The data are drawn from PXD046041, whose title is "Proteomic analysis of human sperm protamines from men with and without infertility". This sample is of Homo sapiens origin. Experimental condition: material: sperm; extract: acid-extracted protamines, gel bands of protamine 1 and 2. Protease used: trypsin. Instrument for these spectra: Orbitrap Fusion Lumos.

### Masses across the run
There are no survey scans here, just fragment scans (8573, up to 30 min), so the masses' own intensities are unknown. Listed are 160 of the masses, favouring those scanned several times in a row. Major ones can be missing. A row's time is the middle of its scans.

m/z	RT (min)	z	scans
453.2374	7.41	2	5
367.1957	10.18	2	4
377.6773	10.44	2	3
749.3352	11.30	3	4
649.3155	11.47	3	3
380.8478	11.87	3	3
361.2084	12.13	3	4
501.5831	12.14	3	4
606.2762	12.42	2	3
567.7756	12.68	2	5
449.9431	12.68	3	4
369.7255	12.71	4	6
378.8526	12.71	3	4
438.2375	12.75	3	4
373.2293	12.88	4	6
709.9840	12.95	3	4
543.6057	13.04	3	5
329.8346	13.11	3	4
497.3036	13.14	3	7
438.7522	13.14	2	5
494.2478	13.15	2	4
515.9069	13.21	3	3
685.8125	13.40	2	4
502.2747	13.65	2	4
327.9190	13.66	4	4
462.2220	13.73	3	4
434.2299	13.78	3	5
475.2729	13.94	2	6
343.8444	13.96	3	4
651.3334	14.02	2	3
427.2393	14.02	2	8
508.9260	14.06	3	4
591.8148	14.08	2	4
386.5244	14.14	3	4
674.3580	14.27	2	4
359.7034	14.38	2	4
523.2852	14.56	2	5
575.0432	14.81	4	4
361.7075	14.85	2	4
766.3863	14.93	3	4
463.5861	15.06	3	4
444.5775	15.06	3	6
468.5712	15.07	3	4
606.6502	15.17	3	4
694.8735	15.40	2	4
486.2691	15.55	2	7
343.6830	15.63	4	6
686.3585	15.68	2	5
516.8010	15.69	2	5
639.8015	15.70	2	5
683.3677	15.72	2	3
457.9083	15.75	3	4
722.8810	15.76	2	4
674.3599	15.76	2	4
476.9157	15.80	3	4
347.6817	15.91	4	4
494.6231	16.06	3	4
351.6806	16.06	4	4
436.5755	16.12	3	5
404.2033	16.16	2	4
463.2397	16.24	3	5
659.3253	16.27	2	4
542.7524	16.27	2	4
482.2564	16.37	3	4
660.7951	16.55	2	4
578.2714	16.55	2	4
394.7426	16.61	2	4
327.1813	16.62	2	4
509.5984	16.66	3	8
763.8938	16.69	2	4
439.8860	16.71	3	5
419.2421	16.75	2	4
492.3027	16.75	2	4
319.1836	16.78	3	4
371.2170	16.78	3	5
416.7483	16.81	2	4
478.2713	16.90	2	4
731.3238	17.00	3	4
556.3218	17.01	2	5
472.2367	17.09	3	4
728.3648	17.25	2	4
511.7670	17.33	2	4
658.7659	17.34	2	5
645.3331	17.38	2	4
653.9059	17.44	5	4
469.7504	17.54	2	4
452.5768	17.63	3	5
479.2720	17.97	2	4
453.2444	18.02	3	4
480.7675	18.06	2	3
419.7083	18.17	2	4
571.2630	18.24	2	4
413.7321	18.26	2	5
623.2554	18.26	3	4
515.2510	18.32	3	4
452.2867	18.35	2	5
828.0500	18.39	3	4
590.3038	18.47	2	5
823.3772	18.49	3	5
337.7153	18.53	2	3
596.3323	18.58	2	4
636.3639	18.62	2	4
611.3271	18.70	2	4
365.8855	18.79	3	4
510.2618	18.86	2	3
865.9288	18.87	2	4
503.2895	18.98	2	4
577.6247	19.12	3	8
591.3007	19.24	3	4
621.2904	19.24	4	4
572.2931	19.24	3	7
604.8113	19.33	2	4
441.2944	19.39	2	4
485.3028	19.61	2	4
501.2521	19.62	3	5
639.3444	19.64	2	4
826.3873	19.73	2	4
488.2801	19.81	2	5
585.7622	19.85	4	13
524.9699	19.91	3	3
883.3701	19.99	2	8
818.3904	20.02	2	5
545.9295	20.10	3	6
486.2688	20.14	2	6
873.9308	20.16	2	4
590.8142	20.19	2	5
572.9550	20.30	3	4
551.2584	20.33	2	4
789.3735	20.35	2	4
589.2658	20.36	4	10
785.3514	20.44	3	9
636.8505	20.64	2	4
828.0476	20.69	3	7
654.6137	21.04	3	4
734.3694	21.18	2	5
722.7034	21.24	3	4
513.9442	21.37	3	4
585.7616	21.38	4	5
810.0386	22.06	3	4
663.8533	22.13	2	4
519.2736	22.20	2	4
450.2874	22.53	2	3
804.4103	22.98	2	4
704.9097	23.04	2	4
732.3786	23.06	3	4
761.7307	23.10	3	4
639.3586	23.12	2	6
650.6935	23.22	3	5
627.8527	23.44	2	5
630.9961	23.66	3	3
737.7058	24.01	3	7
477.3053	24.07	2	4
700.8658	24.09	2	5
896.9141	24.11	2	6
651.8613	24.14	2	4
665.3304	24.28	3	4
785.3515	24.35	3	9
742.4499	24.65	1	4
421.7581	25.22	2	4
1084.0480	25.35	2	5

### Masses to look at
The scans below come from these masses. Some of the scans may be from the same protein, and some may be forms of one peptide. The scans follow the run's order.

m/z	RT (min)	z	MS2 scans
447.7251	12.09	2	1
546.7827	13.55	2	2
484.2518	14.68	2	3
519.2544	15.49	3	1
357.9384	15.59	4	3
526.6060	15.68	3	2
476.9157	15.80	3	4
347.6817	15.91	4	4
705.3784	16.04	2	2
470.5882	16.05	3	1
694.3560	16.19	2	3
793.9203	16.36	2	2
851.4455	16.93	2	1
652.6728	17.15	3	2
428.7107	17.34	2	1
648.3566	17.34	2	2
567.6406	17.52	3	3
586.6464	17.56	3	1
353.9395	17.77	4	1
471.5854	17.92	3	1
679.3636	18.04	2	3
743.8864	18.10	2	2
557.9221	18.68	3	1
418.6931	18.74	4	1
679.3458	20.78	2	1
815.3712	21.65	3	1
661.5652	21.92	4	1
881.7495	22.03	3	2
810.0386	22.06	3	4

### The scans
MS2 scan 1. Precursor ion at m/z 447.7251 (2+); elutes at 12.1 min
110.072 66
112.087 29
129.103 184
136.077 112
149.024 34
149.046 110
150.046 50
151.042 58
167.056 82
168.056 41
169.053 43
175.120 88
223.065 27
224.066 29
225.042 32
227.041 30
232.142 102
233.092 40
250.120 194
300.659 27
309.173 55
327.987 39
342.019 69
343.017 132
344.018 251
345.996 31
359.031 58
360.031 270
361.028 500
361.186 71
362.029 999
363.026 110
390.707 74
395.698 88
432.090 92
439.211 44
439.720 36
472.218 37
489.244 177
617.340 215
Rank 1: NYKQEGR
Posterior probability: 0.99
Labelled peaks:
immonium R-NH3: 112.087
immonium Y: 136.077
y1: 175.120
y2: 232.142
a2: 250.120
y5-NH3 2+: 300.659
y5 2+: 309.173
y3: 361.186
y6 2+: 390.707
prec-NH3 2+: 439.211
y4-NH3: 472.218
y4: 489.244
y5: 617.340

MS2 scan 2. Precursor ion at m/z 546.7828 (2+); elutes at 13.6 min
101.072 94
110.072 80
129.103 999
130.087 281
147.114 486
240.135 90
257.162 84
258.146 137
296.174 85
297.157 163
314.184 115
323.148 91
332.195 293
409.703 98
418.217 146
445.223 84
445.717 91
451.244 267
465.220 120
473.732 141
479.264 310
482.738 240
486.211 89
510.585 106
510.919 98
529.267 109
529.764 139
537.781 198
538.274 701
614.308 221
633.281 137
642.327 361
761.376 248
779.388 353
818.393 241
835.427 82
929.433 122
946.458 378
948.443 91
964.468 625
Rank 1: KGQHYFGQK
Posterior probability: 0.99
Labelled peaks:
immonium Q: 101.072
immonium H: 110.072
y1-H2O: 129.103
y1-NH3: 130.087
y1: 147.114
y4 2+: 240.135
y2-H2O: 257.162
y2-NH3: 258.146
b3-H2O: 296.174
b3-NH3: 297.157
b3: 314.184
internal GQH: 323.148
y3: 332.195
b7 2+: 409.703
y7-NH3 2+: 445.717
b4: 451.244
b8-NH3 2+: 465.220
b8 2+: 473.732
y4: 479.264
y8 2+: 482.738
internal GQHY: 486.211
prec-H2O 2+: 537.781
prec-NH3 2+: 538.274
b5: 614.308
y5: 642.327
b6: 761.376
y6: 779.388
b7: 818.393
b8-NH3: 929.433
b8: 946.458
y8: 964.468

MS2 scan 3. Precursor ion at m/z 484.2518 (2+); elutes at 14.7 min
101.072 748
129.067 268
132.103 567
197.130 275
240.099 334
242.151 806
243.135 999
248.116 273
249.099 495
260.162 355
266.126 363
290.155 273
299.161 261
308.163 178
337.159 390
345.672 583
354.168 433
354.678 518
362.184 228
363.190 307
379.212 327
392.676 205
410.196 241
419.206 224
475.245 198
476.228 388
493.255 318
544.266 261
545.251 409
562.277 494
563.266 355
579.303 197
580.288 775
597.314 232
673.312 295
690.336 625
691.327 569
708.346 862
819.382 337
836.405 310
Rank 1: QHLGGSQQL
Posterior probability: 0.99
Labelled peaks:
a1: 101.072
y1: 132.103
y2-H2O: 242.151
y2-NH3: 243.135
b2-H2O: 248.116
b2-NH3: 249.099
y2: 260.162
b2: 266.126
b7-H2O 2+: 345.672
b7 2+: 354.678
b3-NH3: 362.184
b3: 379.212
b8-NH3 2+: 410.196
b4-NH3: 419.206
b5-NH3: 476.228
b5: 493.255
b6-H2O: 562.277
b6-NH3: 563.266
b6: 580.288
b7-H2O: 690.336
b7-NH3: 691.327
b7: 708.346
b8-NH3: 819.382
b8: 836.405

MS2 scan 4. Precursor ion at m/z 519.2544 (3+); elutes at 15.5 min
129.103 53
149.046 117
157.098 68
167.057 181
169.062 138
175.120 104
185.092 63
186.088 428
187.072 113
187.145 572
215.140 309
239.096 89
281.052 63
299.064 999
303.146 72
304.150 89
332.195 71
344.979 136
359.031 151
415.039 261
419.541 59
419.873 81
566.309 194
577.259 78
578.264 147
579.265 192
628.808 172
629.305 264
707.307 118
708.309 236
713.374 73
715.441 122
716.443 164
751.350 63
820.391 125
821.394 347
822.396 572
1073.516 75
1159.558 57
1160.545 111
Rank 1: GQLPSGSSQ[+0.9840]FPHGQK
Posterior probability: 0.90
Labelled peaks:
y1-H2O: 129.103
b2-NH3: 169.062
b2: 186.088
y3: 332.195
y12 3+: 419.873
y5: 566.309
y12 2+: 629.305
y6: 713.374
y10: 1073.516
y11: 1160.545

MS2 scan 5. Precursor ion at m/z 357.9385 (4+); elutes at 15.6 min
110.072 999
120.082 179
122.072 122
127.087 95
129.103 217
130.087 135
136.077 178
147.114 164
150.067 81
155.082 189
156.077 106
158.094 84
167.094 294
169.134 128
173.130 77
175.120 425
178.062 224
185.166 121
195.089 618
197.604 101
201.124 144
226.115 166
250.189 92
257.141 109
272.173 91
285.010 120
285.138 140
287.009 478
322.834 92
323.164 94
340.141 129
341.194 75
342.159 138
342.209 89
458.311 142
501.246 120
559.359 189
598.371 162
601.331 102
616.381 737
Rank 1: no reliable match

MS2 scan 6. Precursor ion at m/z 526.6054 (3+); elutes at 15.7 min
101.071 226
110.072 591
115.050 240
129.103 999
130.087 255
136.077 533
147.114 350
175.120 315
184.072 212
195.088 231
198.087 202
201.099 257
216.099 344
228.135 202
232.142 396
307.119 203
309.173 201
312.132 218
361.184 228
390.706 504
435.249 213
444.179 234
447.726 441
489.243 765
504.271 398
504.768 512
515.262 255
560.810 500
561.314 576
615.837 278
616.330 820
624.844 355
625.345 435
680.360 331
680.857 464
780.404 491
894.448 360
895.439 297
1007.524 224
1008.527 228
Relative to scan 1, the neutral mass is about 683.36 Da heavier. The peaks in common include that scan's y1, y2, y3, y4, y5 2+ and y6 2+.
Rank 1: GGSQQLLNYKQEGR
Posterior probability: 0.99
Labelled peaks:
immonium Q: 101.071
b2: 115.050
immonium Y: 136.077
y1: 175.120
b3-H2O: 184.072
internal SQ-H2O: 198.087
internal SQ: 216.099
internal LN: 228.135
y2: 232.142
y5 2+: 309.173
b4-H2O: 312.132
y3: 361.184
y6 2+: 390.706
y7 2+: 447.726
y4: 489.243
y8 2+: 504.271
y9 2+: 560.810
y9 2+ M+1: 561.314
y10-H2O 2+: 615.837
y10-NH3 2+: 616.330
y10 2+: 624.844
y10 2+ M+1: 625.345
y11-NH3 2+: 680.360
y11-NH3 2+ M+1: 680.857
y6: 780.404
y7: 894.448
y8: 1007.524
y8 M+1: 1008.527

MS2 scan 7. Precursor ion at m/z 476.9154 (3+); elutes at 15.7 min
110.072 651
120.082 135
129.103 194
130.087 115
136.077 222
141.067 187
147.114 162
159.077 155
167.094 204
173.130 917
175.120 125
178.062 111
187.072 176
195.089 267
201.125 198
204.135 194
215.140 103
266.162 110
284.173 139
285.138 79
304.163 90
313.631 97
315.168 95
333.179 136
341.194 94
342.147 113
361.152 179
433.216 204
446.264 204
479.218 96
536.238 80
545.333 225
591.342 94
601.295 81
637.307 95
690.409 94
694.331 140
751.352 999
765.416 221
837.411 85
Rank 1: GHFHM[+15.9949]IVIH[+57.0215]HK
Posterior probability: 0.65
Not ruled out: GHFHM[+15.9949]IVIHH[+57.0215]K (0.05)
The site of the modification is ambiguous.
Labelled peaks (top candidate):
immonium H: 110.072
immonium F: 120.082
y1-H2O: 129.103
y1-NH3: 130.087
y1: 147.114
a2: 167.094
b2: 195.089
y2-H2O: 266.162
y2: 284.173
b5 2+: 313.631
b4: 479.218
y4: 591.342
y5: 690.409

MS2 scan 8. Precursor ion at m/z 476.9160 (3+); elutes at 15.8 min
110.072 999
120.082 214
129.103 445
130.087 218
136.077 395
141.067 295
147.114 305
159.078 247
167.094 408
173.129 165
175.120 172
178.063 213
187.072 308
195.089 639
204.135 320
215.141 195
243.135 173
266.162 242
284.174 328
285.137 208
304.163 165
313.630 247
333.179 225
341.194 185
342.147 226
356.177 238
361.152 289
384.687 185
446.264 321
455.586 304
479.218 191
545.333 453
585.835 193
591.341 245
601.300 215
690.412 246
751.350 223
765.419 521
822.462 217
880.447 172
Rank 1: no peptide assigned

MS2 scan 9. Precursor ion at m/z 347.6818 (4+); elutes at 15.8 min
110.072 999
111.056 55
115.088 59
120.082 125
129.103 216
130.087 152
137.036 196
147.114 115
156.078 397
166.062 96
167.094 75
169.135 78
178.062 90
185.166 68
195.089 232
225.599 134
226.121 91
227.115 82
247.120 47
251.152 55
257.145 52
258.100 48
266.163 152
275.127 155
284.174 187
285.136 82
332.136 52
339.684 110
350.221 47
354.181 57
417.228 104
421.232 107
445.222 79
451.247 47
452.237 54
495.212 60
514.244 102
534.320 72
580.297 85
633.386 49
Rank 1: GHFH[+15.9949]M[+15.9949]IVIHHK
Posterior probability: 0.70
Labelled peaks:
immonium H: 110.072
immonium F: 120.082
y1-H2O: 129.103
y1-NH3: 130.087
y1: 147.114
a2: 167.094
b2: 195.089
internal IH: 251.152
y2-H2O: 266.163
internal HH: 275.127
y2: 284.174
internal HF: 285.136
internal VIH: 350.221
y3: 421.232
b4: 495.212
y4: 534.320
y5: 633.386

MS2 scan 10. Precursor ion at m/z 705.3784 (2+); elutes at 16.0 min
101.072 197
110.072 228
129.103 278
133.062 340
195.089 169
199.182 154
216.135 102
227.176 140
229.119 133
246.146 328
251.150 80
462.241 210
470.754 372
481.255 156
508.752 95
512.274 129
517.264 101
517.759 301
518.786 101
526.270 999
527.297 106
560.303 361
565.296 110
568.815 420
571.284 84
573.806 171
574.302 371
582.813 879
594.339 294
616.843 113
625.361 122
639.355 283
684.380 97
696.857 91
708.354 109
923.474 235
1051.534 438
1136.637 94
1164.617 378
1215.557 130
Rank 1: SKQHLGGSQQLLN
Posterior probability: 0.99
Labelled peaks:
immonium Q: 101.072
immonium H: 110.072
y1: 133.062
internal LL-CO: 199.182
b2: 216.135
internal LL: 227.176
y2-NH3: 229.119
y2: 246.146
internal HL: 251.150
b9 2+: 462.241
b4: 481.255
b10-H2O 2+: 517.264
b10-NH3 2+: 517.759
b10 2+: 526.270
b11-H2O 2+: 573.806
b11-NH3 2+: 574.302
b11 2+: 582.813
b5: 594.339
b12 2+: 639.355
b9: 923.474
b10: 1051.534
b11: 1164.617

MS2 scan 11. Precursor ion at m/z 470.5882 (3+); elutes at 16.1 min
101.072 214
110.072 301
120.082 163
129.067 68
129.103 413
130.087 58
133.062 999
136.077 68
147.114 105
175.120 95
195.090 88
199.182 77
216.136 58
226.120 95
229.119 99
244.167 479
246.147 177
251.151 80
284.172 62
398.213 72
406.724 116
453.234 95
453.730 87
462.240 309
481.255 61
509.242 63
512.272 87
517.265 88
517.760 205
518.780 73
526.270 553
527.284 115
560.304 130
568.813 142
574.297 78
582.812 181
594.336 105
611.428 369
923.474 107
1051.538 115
The same neutral mass as scan 10, at another charge and at about the same time. Shared peaks include scan 10's b5, b9, b9 2+, b10, b10 2+, b11 2+, y1 and y2.
Rank 1: SKQHLGGSQQLLN
Posterior probability: 0.99
Labelled peaks:
immonium Q: 101.072
immonium H: 110.072
y1: 133.062
b2: 216.136
y2-NH3: 229.119
y2: 246.147
internal HL: 251.151
b8 2+: 398.213
b9-H2O 2+: 453.234
b9-NH3 2+: 453.730
b9 2+: 462.240
b4: 481.255
b10-H2O 2+: 517.265
b10-NH3 2+: 517.760
b10 2+: 526.270
b11-NH3 2+: 574.297
b11 2+: 582.812
b5: 594.336
b9: 923.474
b10: 1051.538

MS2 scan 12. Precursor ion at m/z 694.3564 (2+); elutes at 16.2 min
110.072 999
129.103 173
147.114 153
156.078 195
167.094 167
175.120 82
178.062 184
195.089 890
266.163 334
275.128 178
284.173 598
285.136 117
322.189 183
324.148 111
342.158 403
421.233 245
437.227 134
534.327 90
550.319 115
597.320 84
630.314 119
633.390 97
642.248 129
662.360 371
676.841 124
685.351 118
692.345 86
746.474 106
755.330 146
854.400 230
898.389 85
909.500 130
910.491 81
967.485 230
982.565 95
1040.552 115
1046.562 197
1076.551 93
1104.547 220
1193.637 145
Rank 1: unassigned

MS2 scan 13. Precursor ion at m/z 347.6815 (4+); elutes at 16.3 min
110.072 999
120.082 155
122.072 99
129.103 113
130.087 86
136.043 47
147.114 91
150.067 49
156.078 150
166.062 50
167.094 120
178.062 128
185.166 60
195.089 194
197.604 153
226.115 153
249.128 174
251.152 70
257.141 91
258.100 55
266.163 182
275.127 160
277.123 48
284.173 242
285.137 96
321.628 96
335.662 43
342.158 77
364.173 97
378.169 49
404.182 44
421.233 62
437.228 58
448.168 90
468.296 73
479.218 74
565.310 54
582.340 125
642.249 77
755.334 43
Rank 1: GHFHM[+31.9898]IVIHHK
Posterior probability: 0.90
Labelled peaks:
immonium H: 110.072
immonium F: 120.082
y1-H2O: 129.103
y1-NH3: 130.087
y1: 147.114
a2: 167.094
b2: 195.089
internal M[+31.9898]I-CO: 249.128
internal IH: 251.152
internal HF-CO: 257.141
y2-H2O: 266.163
internal HH: 275.127
internal M[+31.9898]I: 277.123
y2: 284.173
internal HF: 285.137
b5 2+: 321.628
b3: 342.158
b6 2+: 378.169
y3: 421.233
internal FHM[+31.9898]: 448.168
b4: 479.218
b5: 642.249
b6: 755.334

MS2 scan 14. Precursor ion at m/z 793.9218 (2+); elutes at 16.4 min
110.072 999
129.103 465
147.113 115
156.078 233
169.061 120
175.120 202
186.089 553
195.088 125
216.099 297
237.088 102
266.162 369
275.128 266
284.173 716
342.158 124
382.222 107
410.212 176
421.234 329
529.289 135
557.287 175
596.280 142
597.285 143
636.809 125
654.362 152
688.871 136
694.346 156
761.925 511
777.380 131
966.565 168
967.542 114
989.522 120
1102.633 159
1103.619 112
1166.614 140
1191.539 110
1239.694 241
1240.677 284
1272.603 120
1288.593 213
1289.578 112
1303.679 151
Compared with scan 13, this peptide measures about 199.13 Da heavier. Shared peaks include that scan's y1, y2 and y3.
Rank 1: SKGHFHM[+15.9949]IVIHHK
Posterior probability: 0.99
Labelled peaks:
immonium H: 110.072
y1-H2O: 129.103
y1: 147.113
y2-H2O: 266.162
y2: 284.173
internal GHF: 342.158
a4: 382.222
b4: 410.212
y3: 421.234
a5: 529.289
b5: 557.287
b6: 694.346
prec-CH4SO 2+: 761.925
b7-CH4SO: 777.380
y8-CH4SO: 966.565
b10: 1166.614
b11: 1303.679

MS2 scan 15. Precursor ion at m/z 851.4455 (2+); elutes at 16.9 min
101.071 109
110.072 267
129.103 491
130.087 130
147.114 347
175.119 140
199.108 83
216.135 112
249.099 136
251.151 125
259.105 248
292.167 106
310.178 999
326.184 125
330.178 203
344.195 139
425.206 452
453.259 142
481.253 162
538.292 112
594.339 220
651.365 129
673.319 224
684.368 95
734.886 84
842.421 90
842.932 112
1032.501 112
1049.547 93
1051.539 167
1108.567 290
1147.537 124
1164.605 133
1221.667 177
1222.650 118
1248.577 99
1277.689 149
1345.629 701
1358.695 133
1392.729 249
Compared with scan 11, the neutral mass is about 292.13 Da heavier. The peaks in common include that scan's b2, b4, b5 and b10. Moved by the same mass: that scan's y1 to 425.206 (y3 here), y2 to 538.292 (y4 here).
Rank 1: SKQHLGGSQQLLN[+0.9840]YK
Posterior probability: 0.99
Labelled peaks:
immonium Q: 101.071
immonium H: 110.072
y1-H2O: 129.103
y1-NH3: 130.087
y1: 147.114
b2-NH3: 199.108
b2: 216.135
internal HL: 251.151
y2-H2O: 292.167
y2: 310.178
b3-H2O: 326.184
b3: 344.195
y3: 425.206
a4: 453.259
b4: 481.253
y4: 538.292
b5: 594.339
b6: 651.365
y13-H2O 2+: 734.886
prec-NH3 2+: 842.932
b10: 1051.539
y10: 1108.567
b11: 1164.605
y11: 1221.667
b12: 1277.689
y12: 1358.695
b13: 1392.729

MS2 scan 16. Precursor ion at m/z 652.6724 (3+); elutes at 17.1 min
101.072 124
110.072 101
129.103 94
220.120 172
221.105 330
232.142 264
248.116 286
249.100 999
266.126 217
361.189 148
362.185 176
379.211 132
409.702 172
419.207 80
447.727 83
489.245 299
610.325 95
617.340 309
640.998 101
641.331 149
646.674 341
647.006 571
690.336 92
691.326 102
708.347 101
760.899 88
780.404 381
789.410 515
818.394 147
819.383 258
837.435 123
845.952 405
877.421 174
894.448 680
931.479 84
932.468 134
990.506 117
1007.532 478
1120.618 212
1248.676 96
Relative to scan 6, the neutral mass is about 378.20 Da heavier. Shared peaks include scan 6's y2, y3, y4, y6, y7, y7 2+ and y8.
Rank 1: QHLGGSQQLLNYKQEGR
Posterior probability: 0.99
Labelled peaks:
a1: 101.072
immonium H: 110.072
y2: 232.142
b2-H2O: 248.116
b2-NH3: 249.100
b2: 266.126
y3: 361.189
b3-NH3: 362.185
b3: 379.211
b8-H2O 2+: 409.702
b4-NH3: 419.207
y7 2+: 447.727
y4: 489.245
y5: 617.340
prec-H2O 3+: 646.674
prec-NH3 3+: 647.006
b7-H2O: 690.336
b7-NH3: 691.326
b7: 708.347
y13 2+: 760.899
y6: 780.404
y14 2+: 789.410
b8-H2O: 818.394
b8-NH3: 819.383
y15-NH3 2+: 837.435
y15 2+: 845.952
y7-NH3: 877.421
y7: 894.448
b9-H2O: 931.479
b9-NH3: 932.468
y8-NH3: 990.506
y8: 1007.532
y9: 1120.618
y10: 1248.676

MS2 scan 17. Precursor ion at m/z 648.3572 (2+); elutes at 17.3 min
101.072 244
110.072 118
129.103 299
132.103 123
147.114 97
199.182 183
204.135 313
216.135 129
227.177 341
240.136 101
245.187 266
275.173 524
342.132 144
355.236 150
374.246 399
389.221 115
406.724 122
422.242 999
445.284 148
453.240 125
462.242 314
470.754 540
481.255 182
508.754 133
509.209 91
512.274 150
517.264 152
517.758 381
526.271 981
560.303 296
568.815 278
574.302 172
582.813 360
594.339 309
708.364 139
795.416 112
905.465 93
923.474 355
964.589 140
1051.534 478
Compared with scan 10, this peptide measures about 114.04 Da lighter. Recurring here: that scan's b2, b4, b5, b9, b9 2+, b10, b10 2+ and b11 2+. Shifted by that mass: that scan's y2 to 132.103 (y1 here).
Rank 1: SKQHLGGSQQLL
Posterior probability: 0.99
Labelled peaks:
immonium Q: 101.072
immonium H: 110.072
y1: 132.103
b2: 216.135
y2-H2O: 227.177
y2: 245.187
y3-H2O: 355.236
b9-H2O 2+: 453.240
b9 2+: 462.242
b4: 481.255
b10-H2O 2+: 517.264
b10-NH3 2+: 517.758
b10 2+: 526.271
b11-NH3 2+: 574.302
b11 2+: 582.813
b5: 594.339
b8: 795.416
b9-H2O: 905.465
b9: 923.474
b10: 1051.534

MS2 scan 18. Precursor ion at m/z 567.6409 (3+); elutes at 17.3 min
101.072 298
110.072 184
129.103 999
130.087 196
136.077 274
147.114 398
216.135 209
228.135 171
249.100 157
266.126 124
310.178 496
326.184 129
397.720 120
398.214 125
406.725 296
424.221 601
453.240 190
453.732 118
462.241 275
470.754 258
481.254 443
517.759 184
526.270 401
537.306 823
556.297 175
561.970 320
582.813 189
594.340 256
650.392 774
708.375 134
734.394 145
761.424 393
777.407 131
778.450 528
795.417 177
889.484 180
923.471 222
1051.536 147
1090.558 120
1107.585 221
Relative to scan 15, this peptide measures about 0.98 Da lighter. The peaks in common include that scan's b2, b4, b5, b10, y1 and y2. Moved by the same mass: that scan's y3 to 424.221, y4 to 537.306, y10 to 1107.585.
Rank 1: SKQHLGGSQQLLNYK
Posterior probability: 0.99
Labelled peaks:
immonium Q: 101.072
immonium H: 110.072
y1-H2O: 129.103
y1-NH3: 130.087
immonium Y: 136.077
y1: 147.114
b2: 216.135
internal LN: 228.135
internal QH: 266.126
y2: 310.178
b6 2+: 326.184
b8 2+: 398.214
y3: 424.221
b9-H2O 2+: 453.240
b9-NH3 2+: 453.732
b9 2+: 462.241
b4: 481.254
b10-NH3 2+: 517.759
b10 2+: 526.270
y4: 537.306
prec-NH3 3+: 561.970
b11 2+: 582.813
b5: 594.340
y5: 650.392
y13-H2O 2+: 734.394
y6-NH3: 761.424
b8-H2O: 777.407
y6: 778.450
b8: 795.417
y7-NH3: 889.484
b9: 923.471
b10: 1051.536
y10-NH3: 1090.558
y10: 1107.585

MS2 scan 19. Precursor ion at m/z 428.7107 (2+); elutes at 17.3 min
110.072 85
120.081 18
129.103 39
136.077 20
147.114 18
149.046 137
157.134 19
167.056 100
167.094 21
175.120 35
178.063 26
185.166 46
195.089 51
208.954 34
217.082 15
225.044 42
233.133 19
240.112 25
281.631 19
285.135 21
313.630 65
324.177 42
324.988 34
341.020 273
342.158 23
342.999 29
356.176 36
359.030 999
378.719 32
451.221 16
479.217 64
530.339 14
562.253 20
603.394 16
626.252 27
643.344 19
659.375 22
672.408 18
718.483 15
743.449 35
Rank 1: GHFHM[+15.9949]IV
Posterior probability: 0.40
Labelled peaks:
immonium H: 110.072
immonium F: 120.081
a2: 167.094
b2: 195.089
b4 2+: 240.112
b5 2+: 313.630
b3: 342.158
a4: 451.221
b4: 479.217
b5-CH4SO: 562.253
b5: 626.252

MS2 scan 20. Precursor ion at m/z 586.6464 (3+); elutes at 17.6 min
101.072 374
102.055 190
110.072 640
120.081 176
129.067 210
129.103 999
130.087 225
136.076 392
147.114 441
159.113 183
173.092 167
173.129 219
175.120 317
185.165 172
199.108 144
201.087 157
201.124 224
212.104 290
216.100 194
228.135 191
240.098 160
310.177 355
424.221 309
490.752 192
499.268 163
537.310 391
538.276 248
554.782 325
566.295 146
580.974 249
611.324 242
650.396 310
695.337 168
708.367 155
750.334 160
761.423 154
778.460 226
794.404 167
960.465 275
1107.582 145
Against scan 18, the neutral mass is about 57.02 Da heavier. Recurring here: that scan's y1, y2, y3, y4, y5, y6 and y10. Shifted by that mass, divided by the ion's charge: that scan's b4 to 538.276, b9 2+ to 490.752, b10 2+ to 554.782, b11 2+ to 611.324.
Rank 1: SKQH[+57.0215]LGGSQQLLNYK
Posterior probability: 0.55
Not ruled out: SK[+57.0215]QHLGGSQQLLNYK (0.20)
The site of the modification is ambiguous.
Labelled peaks (top candidate):
immonium Q: 101.072
immonium H: 110.072
y1-H2O: 129.103
y1-NH3: 130.087
immonium Y: 136.076
y1: 147.114
b2-NH3: 199.108
internal SQ: 216.100
internal LN: 228.135
y2: 310.177
y3: 424.221
b9 2+: 490.752
y4: 537.310
b4: 538.276
b10 2+: 554.782
prec-NH3 3+: 580.974
b11 2+: 611.324
y5: 650.396
y6-NH3: 761.423
y6: 778.460
y10: 1107.582

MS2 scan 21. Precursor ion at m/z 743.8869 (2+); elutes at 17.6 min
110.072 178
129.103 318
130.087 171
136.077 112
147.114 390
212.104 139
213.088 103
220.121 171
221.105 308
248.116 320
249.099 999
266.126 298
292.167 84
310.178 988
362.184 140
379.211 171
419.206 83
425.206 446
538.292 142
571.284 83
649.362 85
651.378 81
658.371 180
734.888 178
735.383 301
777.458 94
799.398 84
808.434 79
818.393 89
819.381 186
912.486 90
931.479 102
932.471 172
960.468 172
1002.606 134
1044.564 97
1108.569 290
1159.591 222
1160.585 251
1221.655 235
Relative to scan 15, this peptide measures about 215.12 Da lighter. Recurring here: that scan's y1, y2, y3, y4, y10 and y11.
Rank 1: QHLGGSQQLLN[+0.9840]YK
Posterior probability: 0.99
Labelled peaks:
immonium H: 110.072
y1-H2O: 129.103
y1-NH3: 130.087
immonium Y: 136.077
y1: 147.114
b2-H2O: 248.116
b2-NH3: 249.099
b2: 266.126
y2-H2O: 292.167
y2: 310.178
b3-NH3: 362.184
b3: 379.211
b4-NH3: 419.206
y3: 425.206
y4: 538.292
y5: 651.378
prec-H2O 2+: 734.888
prec-NH3 2+: 735.383
b8-H2O: 818.393
b8-NH3: 819.381
b9-H2O: 931.479
b9-NH3: 932.471
b10-H2O: 1044.564
y10: 1108.569
b11-H2O: 1159.591
b11-NH3: 1160.585
y11: 1221.655

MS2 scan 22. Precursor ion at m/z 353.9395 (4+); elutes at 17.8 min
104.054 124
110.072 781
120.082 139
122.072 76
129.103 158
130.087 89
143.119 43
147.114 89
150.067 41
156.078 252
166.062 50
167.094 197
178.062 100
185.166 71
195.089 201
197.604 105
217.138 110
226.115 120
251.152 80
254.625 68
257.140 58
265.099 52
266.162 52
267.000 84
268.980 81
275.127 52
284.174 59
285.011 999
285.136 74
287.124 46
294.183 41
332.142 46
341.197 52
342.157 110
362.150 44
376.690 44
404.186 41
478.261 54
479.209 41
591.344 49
Rank 1: no reliable match

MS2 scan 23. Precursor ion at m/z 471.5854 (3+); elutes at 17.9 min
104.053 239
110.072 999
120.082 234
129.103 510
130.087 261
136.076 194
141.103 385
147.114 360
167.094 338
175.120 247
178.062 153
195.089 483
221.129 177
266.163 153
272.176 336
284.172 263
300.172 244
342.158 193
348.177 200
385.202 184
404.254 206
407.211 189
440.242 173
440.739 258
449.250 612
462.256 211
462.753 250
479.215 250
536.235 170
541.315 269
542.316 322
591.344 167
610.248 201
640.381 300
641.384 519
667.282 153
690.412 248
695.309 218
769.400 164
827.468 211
Relative to scan 13, this peptide measures about 25.04 Da heavier. Recurring here: that scan's b2, b3, b4, y1 and y2.
Rank 1: GHFHMIVIH[+57.0215]HK
Posterior probability: 0.70
Labelled peaks:
immonium M: 104.053
immonium H: 110.072
immonium F: 120.082
y1-H2O: 129.103
y1-NH3: 130.087
y1: 147.114
a2: 167.094
b2: 195.089
y2-H2O: 266.163
y2: 284.172
b3: 342.158
b4: 479.215
y4: 591.344
b5: 610.248
y5: 690.412

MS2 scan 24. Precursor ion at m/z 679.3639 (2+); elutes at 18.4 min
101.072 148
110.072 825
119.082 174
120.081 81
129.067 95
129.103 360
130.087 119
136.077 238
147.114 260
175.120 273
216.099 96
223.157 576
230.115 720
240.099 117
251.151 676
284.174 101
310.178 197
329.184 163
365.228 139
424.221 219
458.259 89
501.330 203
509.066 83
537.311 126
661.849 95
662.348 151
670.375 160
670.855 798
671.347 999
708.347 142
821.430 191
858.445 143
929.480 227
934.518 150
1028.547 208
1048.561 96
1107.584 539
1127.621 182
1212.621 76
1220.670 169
Relative to scan 18, the neutral mass is about 343.19 Da lighter. Recurring here: that scan's y1, y2, y3, y4 and y10. Shifted by that mass: scan 18's b5 to 251.151 (b2 here), b10 to 708.347 (b7 here).
Rank 1: HLGGSQQLLNYK
Posterior probability: 0.99
Labelled peaks:
immonium Q: 101.072
immonium H: 110.072
y1-H2O: 129.103
y1-NH3: 130.087
immonium Y: 136.077
y1: 147.114
internal SQ: 216.099
a2: 223.157
b2: 251.151
y2: 310.178
y3: 424.221
y4: 537.311
prec-NH3 2+: 670.855
b7: 708.347
b8: 821.430
b9: 934.518
b10: 1048.561
y10: 1107.584
y11: 1220.670

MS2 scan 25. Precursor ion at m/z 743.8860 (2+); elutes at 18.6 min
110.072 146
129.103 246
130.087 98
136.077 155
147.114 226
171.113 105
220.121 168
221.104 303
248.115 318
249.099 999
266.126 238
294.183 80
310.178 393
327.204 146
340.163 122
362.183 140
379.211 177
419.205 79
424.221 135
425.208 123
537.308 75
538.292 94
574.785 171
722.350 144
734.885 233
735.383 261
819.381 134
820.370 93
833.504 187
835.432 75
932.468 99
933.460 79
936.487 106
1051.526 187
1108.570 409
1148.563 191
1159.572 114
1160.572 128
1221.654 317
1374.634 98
Same precursor as scan 21. Shared peaks include that scan's b2, b3, y1, y2, y3, y4, y10 and y11.
Rank 1: QHLGGSQQLLN[+0.9840]YK
Posterior probability: 0.50
Not ruled out: QHLGGSQQ[+0.9840]LLNYK (0.25); QHLGGSQ[+0.9840]QLLNYK (0.20)
The site of the modification is ambiguous.
Labelled peaks (top candidate):
immonium H: 110.072
y1-H2O: 129.103
y1-NH3: 130.087
immonium Y: 136.077
y1: 147.114
internal LG: 171.113
b2-H2O: 248.115
b2-NH3: 249.099
b2: 266.126
y2: 310.178
b3-NH3: 362.183
b3: 379.211
b4-NH3: 419.205
y3: 425.208
y4: 538.292
prec-H2O 2+: 734.885
prec-NH3 2+: 735.383
b8-NH3: 819.381
b9-NH3: 932.468
y10: 1108.570
b11-NH3: 1160.572
y11: 1221.654

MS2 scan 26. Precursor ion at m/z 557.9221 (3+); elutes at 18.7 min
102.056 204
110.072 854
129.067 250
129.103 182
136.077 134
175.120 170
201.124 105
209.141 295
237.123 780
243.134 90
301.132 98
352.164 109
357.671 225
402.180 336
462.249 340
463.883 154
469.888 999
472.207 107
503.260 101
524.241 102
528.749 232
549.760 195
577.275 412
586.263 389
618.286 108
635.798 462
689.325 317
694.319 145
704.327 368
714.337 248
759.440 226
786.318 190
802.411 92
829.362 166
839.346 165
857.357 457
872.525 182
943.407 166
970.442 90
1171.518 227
Rank 1: TYHVDINDHDWTR
Posterior probability: 0.99
Labelled peaks:
immonium H: 110.072
immonium Y: 136.077
y1: 175.120
a2: 237.123
internal YH: 301.132
internal HVD: 352.164
y5 2+: 357.671
b3: 402.180
y3: 462.249
y11 3+: 469.888
y7 2+: 472.207
y12 3+: 524.241
y8 2+: 528.749
y4: 577.275
y9 2+: 586.263
y10 2+: 635.798
y11 2+: 704.327
y5: 714.337
y6: 829.362
y7: 943.407
y9: 1171.518

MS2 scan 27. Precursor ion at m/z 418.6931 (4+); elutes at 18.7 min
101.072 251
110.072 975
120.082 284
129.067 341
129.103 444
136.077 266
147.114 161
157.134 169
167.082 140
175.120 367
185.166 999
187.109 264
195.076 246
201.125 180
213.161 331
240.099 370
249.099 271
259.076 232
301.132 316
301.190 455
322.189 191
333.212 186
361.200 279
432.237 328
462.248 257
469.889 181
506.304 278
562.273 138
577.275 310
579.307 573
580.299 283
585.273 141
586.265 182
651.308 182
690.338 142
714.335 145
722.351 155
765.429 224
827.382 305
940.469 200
Same neutral mass as scan 26, at another charge and at about the same time. The peaks in common include scan 26's y1, y3, y4, y5, y9 2+ and y11 3+.
Rank 1: TYHVDINDHDWTR
Posterior probability: 0.99
Labelled peaks:
immonium H: 110.072
immonium Y: 136.077
y1: 175.120
y3: 462.248
y11 3+: 469.889
y4: 577.275
y9 2+: 586.265
y5: 714.335

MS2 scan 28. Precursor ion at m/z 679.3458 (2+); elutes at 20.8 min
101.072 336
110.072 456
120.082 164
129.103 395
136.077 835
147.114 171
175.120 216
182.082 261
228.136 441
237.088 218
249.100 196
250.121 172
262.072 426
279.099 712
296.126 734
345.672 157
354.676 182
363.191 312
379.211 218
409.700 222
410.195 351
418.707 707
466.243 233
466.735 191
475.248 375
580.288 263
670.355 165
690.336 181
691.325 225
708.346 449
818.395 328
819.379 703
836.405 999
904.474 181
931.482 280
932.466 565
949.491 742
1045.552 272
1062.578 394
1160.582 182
Compared with scan 3, the neutral mass is about 390.19 Da heavier. Shared peaks include scan 3's b3, b6, b7, b7 2+ and b8.
Rank 1: QHLGGSQQLLNY
Posterior probability: 0.99
Labelled peaks:
a1: 101.072
immonium H: 110.072
immonium Y: 136.077
y1: 182.082
internal LN: 228.136
b2-NH3: 249.100
y2-NH3: 279.099
y2: 296.126
b7-H2O 2+: 345.672
b7 2+: 354.676
b3: 379.211
b8-H2O 2+: 409.700
b8-NH3 2+: 410.195
b8 2+: 418.707
b9-H2O 2+: 466.243
b9-NH3 2+: 466.735
b9 2+: 475.248
b6: 580.288
b7-H2O: 690.336
b7-NH3: 691.325
b7: 708.346
b8-H2O: 818.395
b8-NH3: 819.379
b8: 836.405
b9-H2O: 931.482
b9-NH3: 932.466
b9: 949.491
b10-NH3: 1045.552
b10: 1062.578

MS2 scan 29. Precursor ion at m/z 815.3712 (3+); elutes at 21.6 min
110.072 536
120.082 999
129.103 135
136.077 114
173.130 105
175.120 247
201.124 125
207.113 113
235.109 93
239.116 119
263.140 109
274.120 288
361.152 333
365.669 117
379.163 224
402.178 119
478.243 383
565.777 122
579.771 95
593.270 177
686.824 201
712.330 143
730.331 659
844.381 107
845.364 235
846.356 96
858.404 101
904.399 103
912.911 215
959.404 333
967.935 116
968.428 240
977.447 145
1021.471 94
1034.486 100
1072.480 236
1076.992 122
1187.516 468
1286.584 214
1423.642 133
Rank 1: GSFSIQHTYHVDINDHDW[+15.9949]TR
Posterior probability: 0.75
Labelled peaks:
immonium H: 110.072
immonium F: 120.082
immonium Y: 136.077
internal SI-CO: 173.130
y1: 175.120
internal SI: 201.124
internal SF-CO: 207.113
internal SF: 235.109
internal HT: 239.116
b3-H2O: 274.120
b4-H2O: 361.152
y5 2+: 365.669
b4: 379.163
internal HTY: 402.178
y3: 478.243
b10 2+: 579.771
y4: 593.270
b12 2+: 686.824
y11 2+: 712.330
y5: 730.331
y13 2+: 844.381
y6: 845.364
y14-NH3 2+: 904.399
y14 2+: 912.911
y7: 959.404
y15-H2O 2+: 967.935
y15-NH3 2+: 968.428
b9: 1021.471
y8: 1072.480
y17 2+: 1076.992
y9: 1187.516
y10: 1286.584
y11: 1423.642

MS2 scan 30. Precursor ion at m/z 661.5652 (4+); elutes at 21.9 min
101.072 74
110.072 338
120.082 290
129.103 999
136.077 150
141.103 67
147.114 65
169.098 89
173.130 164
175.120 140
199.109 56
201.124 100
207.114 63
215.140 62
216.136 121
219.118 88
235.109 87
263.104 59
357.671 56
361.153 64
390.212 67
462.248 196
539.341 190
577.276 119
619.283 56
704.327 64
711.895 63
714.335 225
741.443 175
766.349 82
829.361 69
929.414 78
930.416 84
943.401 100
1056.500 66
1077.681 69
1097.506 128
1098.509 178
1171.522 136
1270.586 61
Compared with scan 26, the neutral mass is about 971.49 Da heavier. Shared peaks include that scan's y3, y4, y5, y5 2+, y6, y7, y9 and y11 2+.
Rank 1: SKGSFSIQHTYHVDINDHDWTR
Posterior probability: 0.99
Labelled peaks:
immonium Q: 101.072
immonium H: 110.072
immonium F: 120.082
immonium Y: 136.077
internal SI-CO: 173.130
y1: 175.120
b2-NH3: 199.109
internal SI: 201.124
internal SF-CO: 207.114
b2: 216.136
internal SF: 235.109
y5 2+: 357.671
y3: 462.248
y4: 577.276
y11 2+: 704.327
y5: 714.335
y6: 829.361
y7: 943.401
y8: 1056.500
y9: 1171.522
y10: 1270.586

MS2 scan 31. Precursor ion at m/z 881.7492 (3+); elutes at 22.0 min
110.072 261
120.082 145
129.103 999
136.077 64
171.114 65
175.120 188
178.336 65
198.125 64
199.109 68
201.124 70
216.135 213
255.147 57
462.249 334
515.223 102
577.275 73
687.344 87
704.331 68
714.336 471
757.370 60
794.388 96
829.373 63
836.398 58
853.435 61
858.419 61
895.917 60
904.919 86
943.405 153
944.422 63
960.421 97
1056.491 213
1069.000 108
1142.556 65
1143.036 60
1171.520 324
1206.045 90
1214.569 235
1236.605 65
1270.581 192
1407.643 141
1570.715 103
Same neutral mass as scan 30, in a different charge state and at about the same time. Shared peaks include that scan's y4, y5, y6, y7, y8, y9, y10 and y11 2+.
Rank 1: SKGSFSIQHTYHVDINDHDWTR
Posterior probability: 0.99
Labelled peaks:
immonium H: 110.072
immonium F: 120.082
immonium Y: 136.077
y1: 175.120
b2-H2O: 198.125
b2-NH3: 199.109
internal SI: 201.124
b2: 216.135
b3-H2O: 255.147
y3: 462.249
y4: 577.275
b12 2+: 687.344
y11 2+: 704.331
y5: 714.336
b14 2+: 794.388
y6: 829.373
y14-H2O 2+: 895.917
y14 2+: 904.919
y7: 943.405
y15-NH3 2+: 960.421
y8: 1056.491
y17 2+: 1069.000
y9: 1171.520
y20-NH3 2+: 1206.045
y20 2+: 1214.569
b11: 1236.605
y10: 1270.581
y11: 1407.643
y12: 1570.715

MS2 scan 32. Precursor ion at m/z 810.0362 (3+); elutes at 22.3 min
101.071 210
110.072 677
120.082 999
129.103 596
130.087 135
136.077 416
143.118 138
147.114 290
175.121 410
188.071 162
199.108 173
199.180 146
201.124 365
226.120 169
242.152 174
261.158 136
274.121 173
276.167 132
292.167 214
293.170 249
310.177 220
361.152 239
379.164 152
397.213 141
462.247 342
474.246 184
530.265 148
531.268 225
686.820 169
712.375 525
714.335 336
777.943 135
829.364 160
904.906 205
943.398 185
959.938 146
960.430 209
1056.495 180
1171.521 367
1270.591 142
Against scan 31, this peptide measures about 215.14 Da lighter. The peaks in common include scan 31's y3, y5, y6, y7, y8, y9, y10 and y14 2+. Moved by the same mass, divided by the ion's charge: scan 31's b14 2+ to 686.820 (b12 2+ here).
Rank 1: GSFSIQHTYHVDINDHDWTR
Posterior probability: 0.90
Labelled peaks:
immonium Q: 101.071
immonium H: 110.072
immonium F: 120.082
immonium Y: 136.077
y1: 175.121
internal SI: 201.124
internal IQ: 242.152
b3-H2O: 274.121
y2: 276.167
b4-H2O: 361.152
b4: 379.164
y3: 462.247
b5-H2O: 474.246
b12 2+: 686.820
y5: 714.335
y6: 829.364
y14 2+: 904.906
y7: 943.398
y15-H2O 2+: 959.938
y15-NH3 2+: 960.430
y8: 1056.495
y9: 1171.521
y10: 1270.591

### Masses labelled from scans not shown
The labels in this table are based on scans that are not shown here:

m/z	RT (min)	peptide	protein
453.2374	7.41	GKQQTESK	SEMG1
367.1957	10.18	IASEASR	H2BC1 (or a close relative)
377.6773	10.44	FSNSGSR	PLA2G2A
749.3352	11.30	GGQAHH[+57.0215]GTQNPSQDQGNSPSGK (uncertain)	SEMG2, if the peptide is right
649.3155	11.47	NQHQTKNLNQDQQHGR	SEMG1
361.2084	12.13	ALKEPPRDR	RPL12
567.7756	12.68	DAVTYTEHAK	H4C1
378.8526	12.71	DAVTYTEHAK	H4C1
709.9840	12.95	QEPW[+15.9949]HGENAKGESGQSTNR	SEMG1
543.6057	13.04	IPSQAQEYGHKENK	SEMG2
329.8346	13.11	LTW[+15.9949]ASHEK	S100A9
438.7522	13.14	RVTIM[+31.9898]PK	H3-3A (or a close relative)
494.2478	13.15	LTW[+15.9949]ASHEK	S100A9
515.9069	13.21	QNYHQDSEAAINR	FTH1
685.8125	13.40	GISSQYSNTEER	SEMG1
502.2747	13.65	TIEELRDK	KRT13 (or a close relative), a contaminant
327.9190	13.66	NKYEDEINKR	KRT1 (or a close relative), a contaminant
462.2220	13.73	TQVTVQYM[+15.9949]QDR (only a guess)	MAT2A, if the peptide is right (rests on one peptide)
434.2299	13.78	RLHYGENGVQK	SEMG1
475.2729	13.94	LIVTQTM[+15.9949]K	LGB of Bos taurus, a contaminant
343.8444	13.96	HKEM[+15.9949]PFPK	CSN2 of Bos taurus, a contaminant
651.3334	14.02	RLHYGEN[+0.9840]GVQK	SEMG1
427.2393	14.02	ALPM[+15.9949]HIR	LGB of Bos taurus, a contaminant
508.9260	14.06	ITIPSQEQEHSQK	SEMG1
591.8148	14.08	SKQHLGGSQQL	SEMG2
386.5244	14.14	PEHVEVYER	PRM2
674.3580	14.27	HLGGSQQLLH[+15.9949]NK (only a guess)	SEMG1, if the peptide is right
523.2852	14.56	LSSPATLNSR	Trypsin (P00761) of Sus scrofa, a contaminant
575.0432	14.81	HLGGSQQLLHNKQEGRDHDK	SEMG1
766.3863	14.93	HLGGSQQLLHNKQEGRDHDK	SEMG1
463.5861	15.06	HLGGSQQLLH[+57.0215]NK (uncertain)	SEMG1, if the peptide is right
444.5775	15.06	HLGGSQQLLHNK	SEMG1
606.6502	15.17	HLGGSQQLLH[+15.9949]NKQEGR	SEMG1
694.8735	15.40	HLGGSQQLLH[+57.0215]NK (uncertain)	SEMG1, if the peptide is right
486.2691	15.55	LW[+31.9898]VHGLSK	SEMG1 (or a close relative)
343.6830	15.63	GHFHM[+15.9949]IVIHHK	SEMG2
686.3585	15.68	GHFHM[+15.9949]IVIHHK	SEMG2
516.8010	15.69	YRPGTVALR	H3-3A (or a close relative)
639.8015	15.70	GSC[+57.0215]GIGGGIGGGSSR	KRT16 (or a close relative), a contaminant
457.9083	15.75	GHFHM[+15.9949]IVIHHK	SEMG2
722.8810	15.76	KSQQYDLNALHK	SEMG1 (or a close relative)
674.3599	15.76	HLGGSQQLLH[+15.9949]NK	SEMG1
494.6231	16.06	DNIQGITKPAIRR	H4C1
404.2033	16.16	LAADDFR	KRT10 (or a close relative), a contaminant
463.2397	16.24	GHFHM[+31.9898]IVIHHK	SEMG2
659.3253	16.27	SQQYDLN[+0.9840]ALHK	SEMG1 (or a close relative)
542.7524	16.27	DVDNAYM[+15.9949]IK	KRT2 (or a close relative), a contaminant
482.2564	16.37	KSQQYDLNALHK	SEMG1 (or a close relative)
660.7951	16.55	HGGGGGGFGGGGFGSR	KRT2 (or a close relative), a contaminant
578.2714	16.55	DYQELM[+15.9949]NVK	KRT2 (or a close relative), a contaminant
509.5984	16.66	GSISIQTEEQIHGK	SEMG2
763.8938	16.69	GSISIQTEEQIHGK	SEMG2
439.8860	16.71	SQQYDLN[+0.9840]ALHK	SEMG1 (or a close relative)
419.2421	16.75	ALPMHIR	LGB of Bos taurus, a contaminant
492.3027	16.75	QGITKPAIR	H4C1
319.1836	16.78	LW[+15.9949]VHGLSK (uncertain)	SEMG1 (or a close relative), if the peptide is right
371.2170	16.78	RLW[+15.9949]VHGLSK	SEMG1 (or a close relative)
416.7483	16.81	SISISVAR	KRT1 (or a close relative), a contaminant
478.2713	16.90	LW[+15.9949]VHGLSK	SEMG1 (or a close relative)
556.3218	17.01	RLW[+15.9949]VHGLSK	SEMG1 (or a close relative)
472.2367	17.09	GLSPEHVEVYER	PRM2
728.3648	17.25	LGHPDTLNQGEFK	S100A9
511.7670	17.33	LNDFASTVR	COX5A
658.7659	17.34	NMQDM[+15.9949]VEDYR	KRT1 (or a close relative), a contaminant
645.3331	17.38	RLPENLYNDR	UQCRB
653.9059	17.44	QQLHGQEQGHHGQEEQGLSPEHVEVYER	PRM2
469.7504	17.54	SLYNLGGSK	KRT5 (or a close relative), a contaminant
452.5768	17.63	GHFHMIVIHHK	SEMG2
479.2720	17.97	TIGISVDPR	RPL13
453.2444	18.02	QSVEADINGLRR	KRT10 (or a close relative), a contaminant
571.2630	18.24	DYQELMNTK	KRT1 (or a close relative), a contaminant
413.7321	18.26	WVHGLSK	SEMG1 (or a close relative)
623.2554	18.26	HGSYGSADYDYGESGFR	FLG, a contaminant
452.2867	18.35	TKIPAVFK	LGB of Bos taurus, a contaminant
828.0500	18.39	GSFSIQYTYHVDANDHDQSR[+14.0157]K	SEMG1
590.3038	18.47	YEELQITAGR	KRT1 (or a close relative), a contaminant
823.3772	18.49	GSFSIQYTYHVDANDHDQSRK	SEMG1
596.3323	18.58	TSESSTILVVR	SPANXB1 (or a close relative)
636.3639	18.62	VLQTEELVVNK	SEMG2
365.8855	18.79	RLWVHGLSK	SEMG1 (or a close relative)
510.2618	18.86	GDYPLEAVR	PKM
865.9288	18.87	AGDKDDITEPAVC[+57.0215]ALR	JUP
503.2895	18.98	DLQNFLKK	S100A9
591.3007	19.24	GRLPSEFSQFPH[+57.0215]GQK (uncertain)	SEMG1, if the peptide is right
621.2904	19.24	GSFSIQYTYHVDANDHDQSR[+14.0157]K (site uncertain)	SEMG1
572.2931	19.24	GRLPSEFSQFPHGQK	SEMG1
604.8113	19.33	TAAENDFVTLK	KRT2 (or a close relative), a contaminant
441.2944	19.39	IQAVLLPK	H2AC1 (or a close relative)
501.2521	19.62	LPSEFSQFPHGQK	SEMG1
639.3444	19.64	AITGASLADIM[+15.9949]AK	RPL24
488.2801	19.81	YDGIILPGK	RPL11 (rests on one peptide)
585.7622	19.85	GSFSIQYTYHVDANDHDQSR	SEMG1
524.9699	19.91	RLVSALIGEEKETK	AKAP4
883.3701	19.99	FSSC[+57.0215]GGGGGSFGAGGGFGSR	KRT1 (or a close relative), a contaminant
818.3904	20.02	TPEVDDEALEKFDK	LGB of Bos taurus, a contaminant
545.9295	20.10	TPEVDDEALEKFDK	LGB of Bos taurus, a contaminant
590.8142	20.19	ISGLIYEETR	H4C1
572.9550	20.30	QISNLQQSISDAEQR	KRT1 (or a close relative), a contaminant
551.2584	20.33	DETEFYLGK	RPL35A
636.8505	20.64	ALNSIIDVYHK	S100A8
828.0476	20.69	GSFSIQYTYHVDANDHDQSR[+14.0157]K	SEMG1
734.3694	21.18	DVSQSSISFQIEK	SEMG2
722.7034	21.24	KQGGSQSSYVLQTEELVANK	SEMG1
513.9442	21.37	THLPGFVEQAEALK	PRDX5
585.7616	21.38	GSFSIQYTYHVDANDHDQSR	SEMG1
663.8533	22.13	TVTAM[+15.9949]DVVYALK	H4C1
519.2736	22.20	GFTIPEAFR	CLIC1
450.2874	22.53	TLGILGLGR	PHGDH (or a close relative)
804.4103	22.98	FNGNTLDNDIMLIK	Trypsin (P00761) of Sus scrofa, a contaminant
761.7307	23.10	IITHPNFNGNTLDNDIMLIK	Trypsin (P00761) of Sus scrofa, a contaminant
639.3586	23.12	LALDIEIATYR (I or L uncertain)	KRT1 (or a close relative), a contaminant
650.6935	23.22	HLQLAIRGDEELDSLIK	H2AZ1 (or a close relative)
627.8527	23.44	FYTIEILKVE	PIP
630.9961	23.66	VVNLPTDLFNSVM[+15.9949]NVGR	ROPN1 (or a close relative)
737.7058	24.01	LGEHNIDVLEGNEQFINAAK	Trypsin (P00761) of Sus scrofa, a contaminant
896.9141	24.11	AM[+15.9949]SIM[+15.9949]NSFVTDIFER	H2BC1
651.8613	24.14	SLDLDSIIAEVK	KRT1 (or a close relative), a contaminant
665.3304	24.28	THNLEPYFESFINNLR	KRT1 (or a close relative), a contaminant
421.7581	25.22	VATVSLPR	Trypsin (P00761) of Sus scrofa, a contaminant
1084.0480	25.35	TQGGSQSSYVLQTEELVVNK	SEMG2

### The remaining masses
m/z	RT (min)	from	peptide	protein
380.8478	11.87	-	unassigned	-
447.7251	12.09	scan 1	NYKQEGR	SEMG2
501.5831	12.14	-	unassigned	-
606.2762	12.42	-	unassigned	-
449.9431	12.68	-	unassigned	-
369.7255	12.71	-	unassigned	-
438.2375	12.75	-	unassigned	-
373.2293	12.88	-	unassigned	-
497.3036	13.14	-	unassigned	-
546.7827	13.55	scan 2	KGQHYFGQK	SEMG2
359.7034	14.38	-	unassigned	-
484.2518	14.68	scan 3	QHLGGSQQL	SEMG2
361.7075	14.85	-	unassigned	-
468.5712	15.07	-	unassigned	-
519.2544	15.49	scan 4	GQLPSGSSQ[+0.9840]FPHGQK	SEMG2
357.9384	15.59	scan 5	unassigned	-
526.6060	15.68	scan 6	GGSQQLLNYKQEGR	SEMG2
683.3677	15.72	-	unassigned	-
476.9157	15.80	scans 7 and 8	GHFHM[+15.9949]IVIH[+57.0215]HK (uncertain)	SEMG2, if the peptide is right
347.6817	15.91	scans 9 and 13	GHFHM[+31.9898]IVIHHK	SEMG2
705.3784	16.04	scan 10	SKQHLGGSQQLLN	SEMG2
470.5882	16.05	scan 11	SKQHLGGSQQLLN	SEMG2
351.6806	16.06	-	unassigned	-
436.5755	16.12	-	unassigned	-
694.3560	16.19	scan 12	unassigned	-
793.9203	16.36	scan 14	SKGHFHM[+15.9949]IVIHHK	SEMG2
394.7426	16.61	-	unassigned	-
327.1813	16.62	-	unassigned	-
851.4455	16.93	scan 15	SKQHLGGSQQLLN[+0.9840]YK	SEMG2
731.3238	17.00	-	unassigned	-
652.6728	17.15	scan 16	QHLGGSQQLLNYKQEGR	SEMG2
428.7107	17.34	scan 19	GHFHM[+15.9949]IV (only a guess)	SEMG2, if the peptide is right
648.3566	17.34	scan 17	SKQHLGGSQQLL	SEMG2
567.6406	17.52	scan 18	SKQHLGGSQQLLNYK	SEMG2
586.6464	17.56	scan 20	SKQH[+57.0215]LGGSQQLLNYK (uncertain)	SEMG2, if the peptide is right
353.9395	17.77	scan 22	unassigned	-
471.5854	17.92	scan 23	GHFHMIVIH[+57.0215]HK (uncertain)	SEMG2, if the peptide is right
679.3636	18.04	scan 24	HLGGSQQLLNYK	SEMG2
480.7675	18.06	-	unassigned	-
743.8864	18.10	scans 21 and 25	QHLGGSQQLLN[+0.9840]YK	SEMG2
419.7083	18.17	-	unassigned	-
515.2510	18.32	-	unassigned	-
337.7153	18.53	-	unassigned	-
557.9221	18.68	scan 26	TYHVDINDHDWTR	SEMG2
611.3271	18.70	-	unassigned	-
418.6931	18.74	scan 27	TYHVDINDHDWTR	SEMG2
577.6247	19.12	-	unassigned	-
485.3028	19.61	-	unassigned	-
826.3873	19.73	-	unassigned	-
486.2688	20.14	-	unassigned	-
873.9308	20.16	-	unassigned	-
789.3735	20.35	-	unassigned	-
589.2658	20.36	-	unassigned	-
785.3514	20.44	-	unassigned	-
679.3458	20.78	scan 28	QHLGGSQQLLNY	SEMG2
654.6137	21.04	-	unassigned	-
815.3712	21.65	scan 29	GSFSIQHTYHVDINDHDW[+15.9949]TR (uncertain)	SEMG2, if the peptide is right
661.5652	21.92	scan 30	SKGSFSIQHTYHVDINDHDWTR	SEMG2
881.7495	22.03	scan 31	SKGSFSIQHTYHVDINDHDWTR	SEMG2
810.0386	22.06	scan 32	GSFSIQHTYHVDINDHDWTR	SEMG2
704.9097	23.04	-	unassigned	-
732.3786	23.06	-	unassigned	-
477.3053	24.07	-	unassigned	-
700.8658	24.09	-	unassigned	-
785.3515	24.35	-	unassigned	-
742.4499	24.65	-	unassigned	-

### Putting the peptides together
- Scans 1, 2, 3, 4, 6, 10, 11, 13, 14, 15, 16, 17, 18, 21, 24, 25, 26, 27, 28, 30, 31 and 32: 17 peptides of Semenogelin-2 (SEMG2, Q02383). These scans cover residues 30-52, 59-80, 96-114 and 119-131 of its 582 residues. Scans 7, 9, 19, 20, 23 and 29 may belong here too.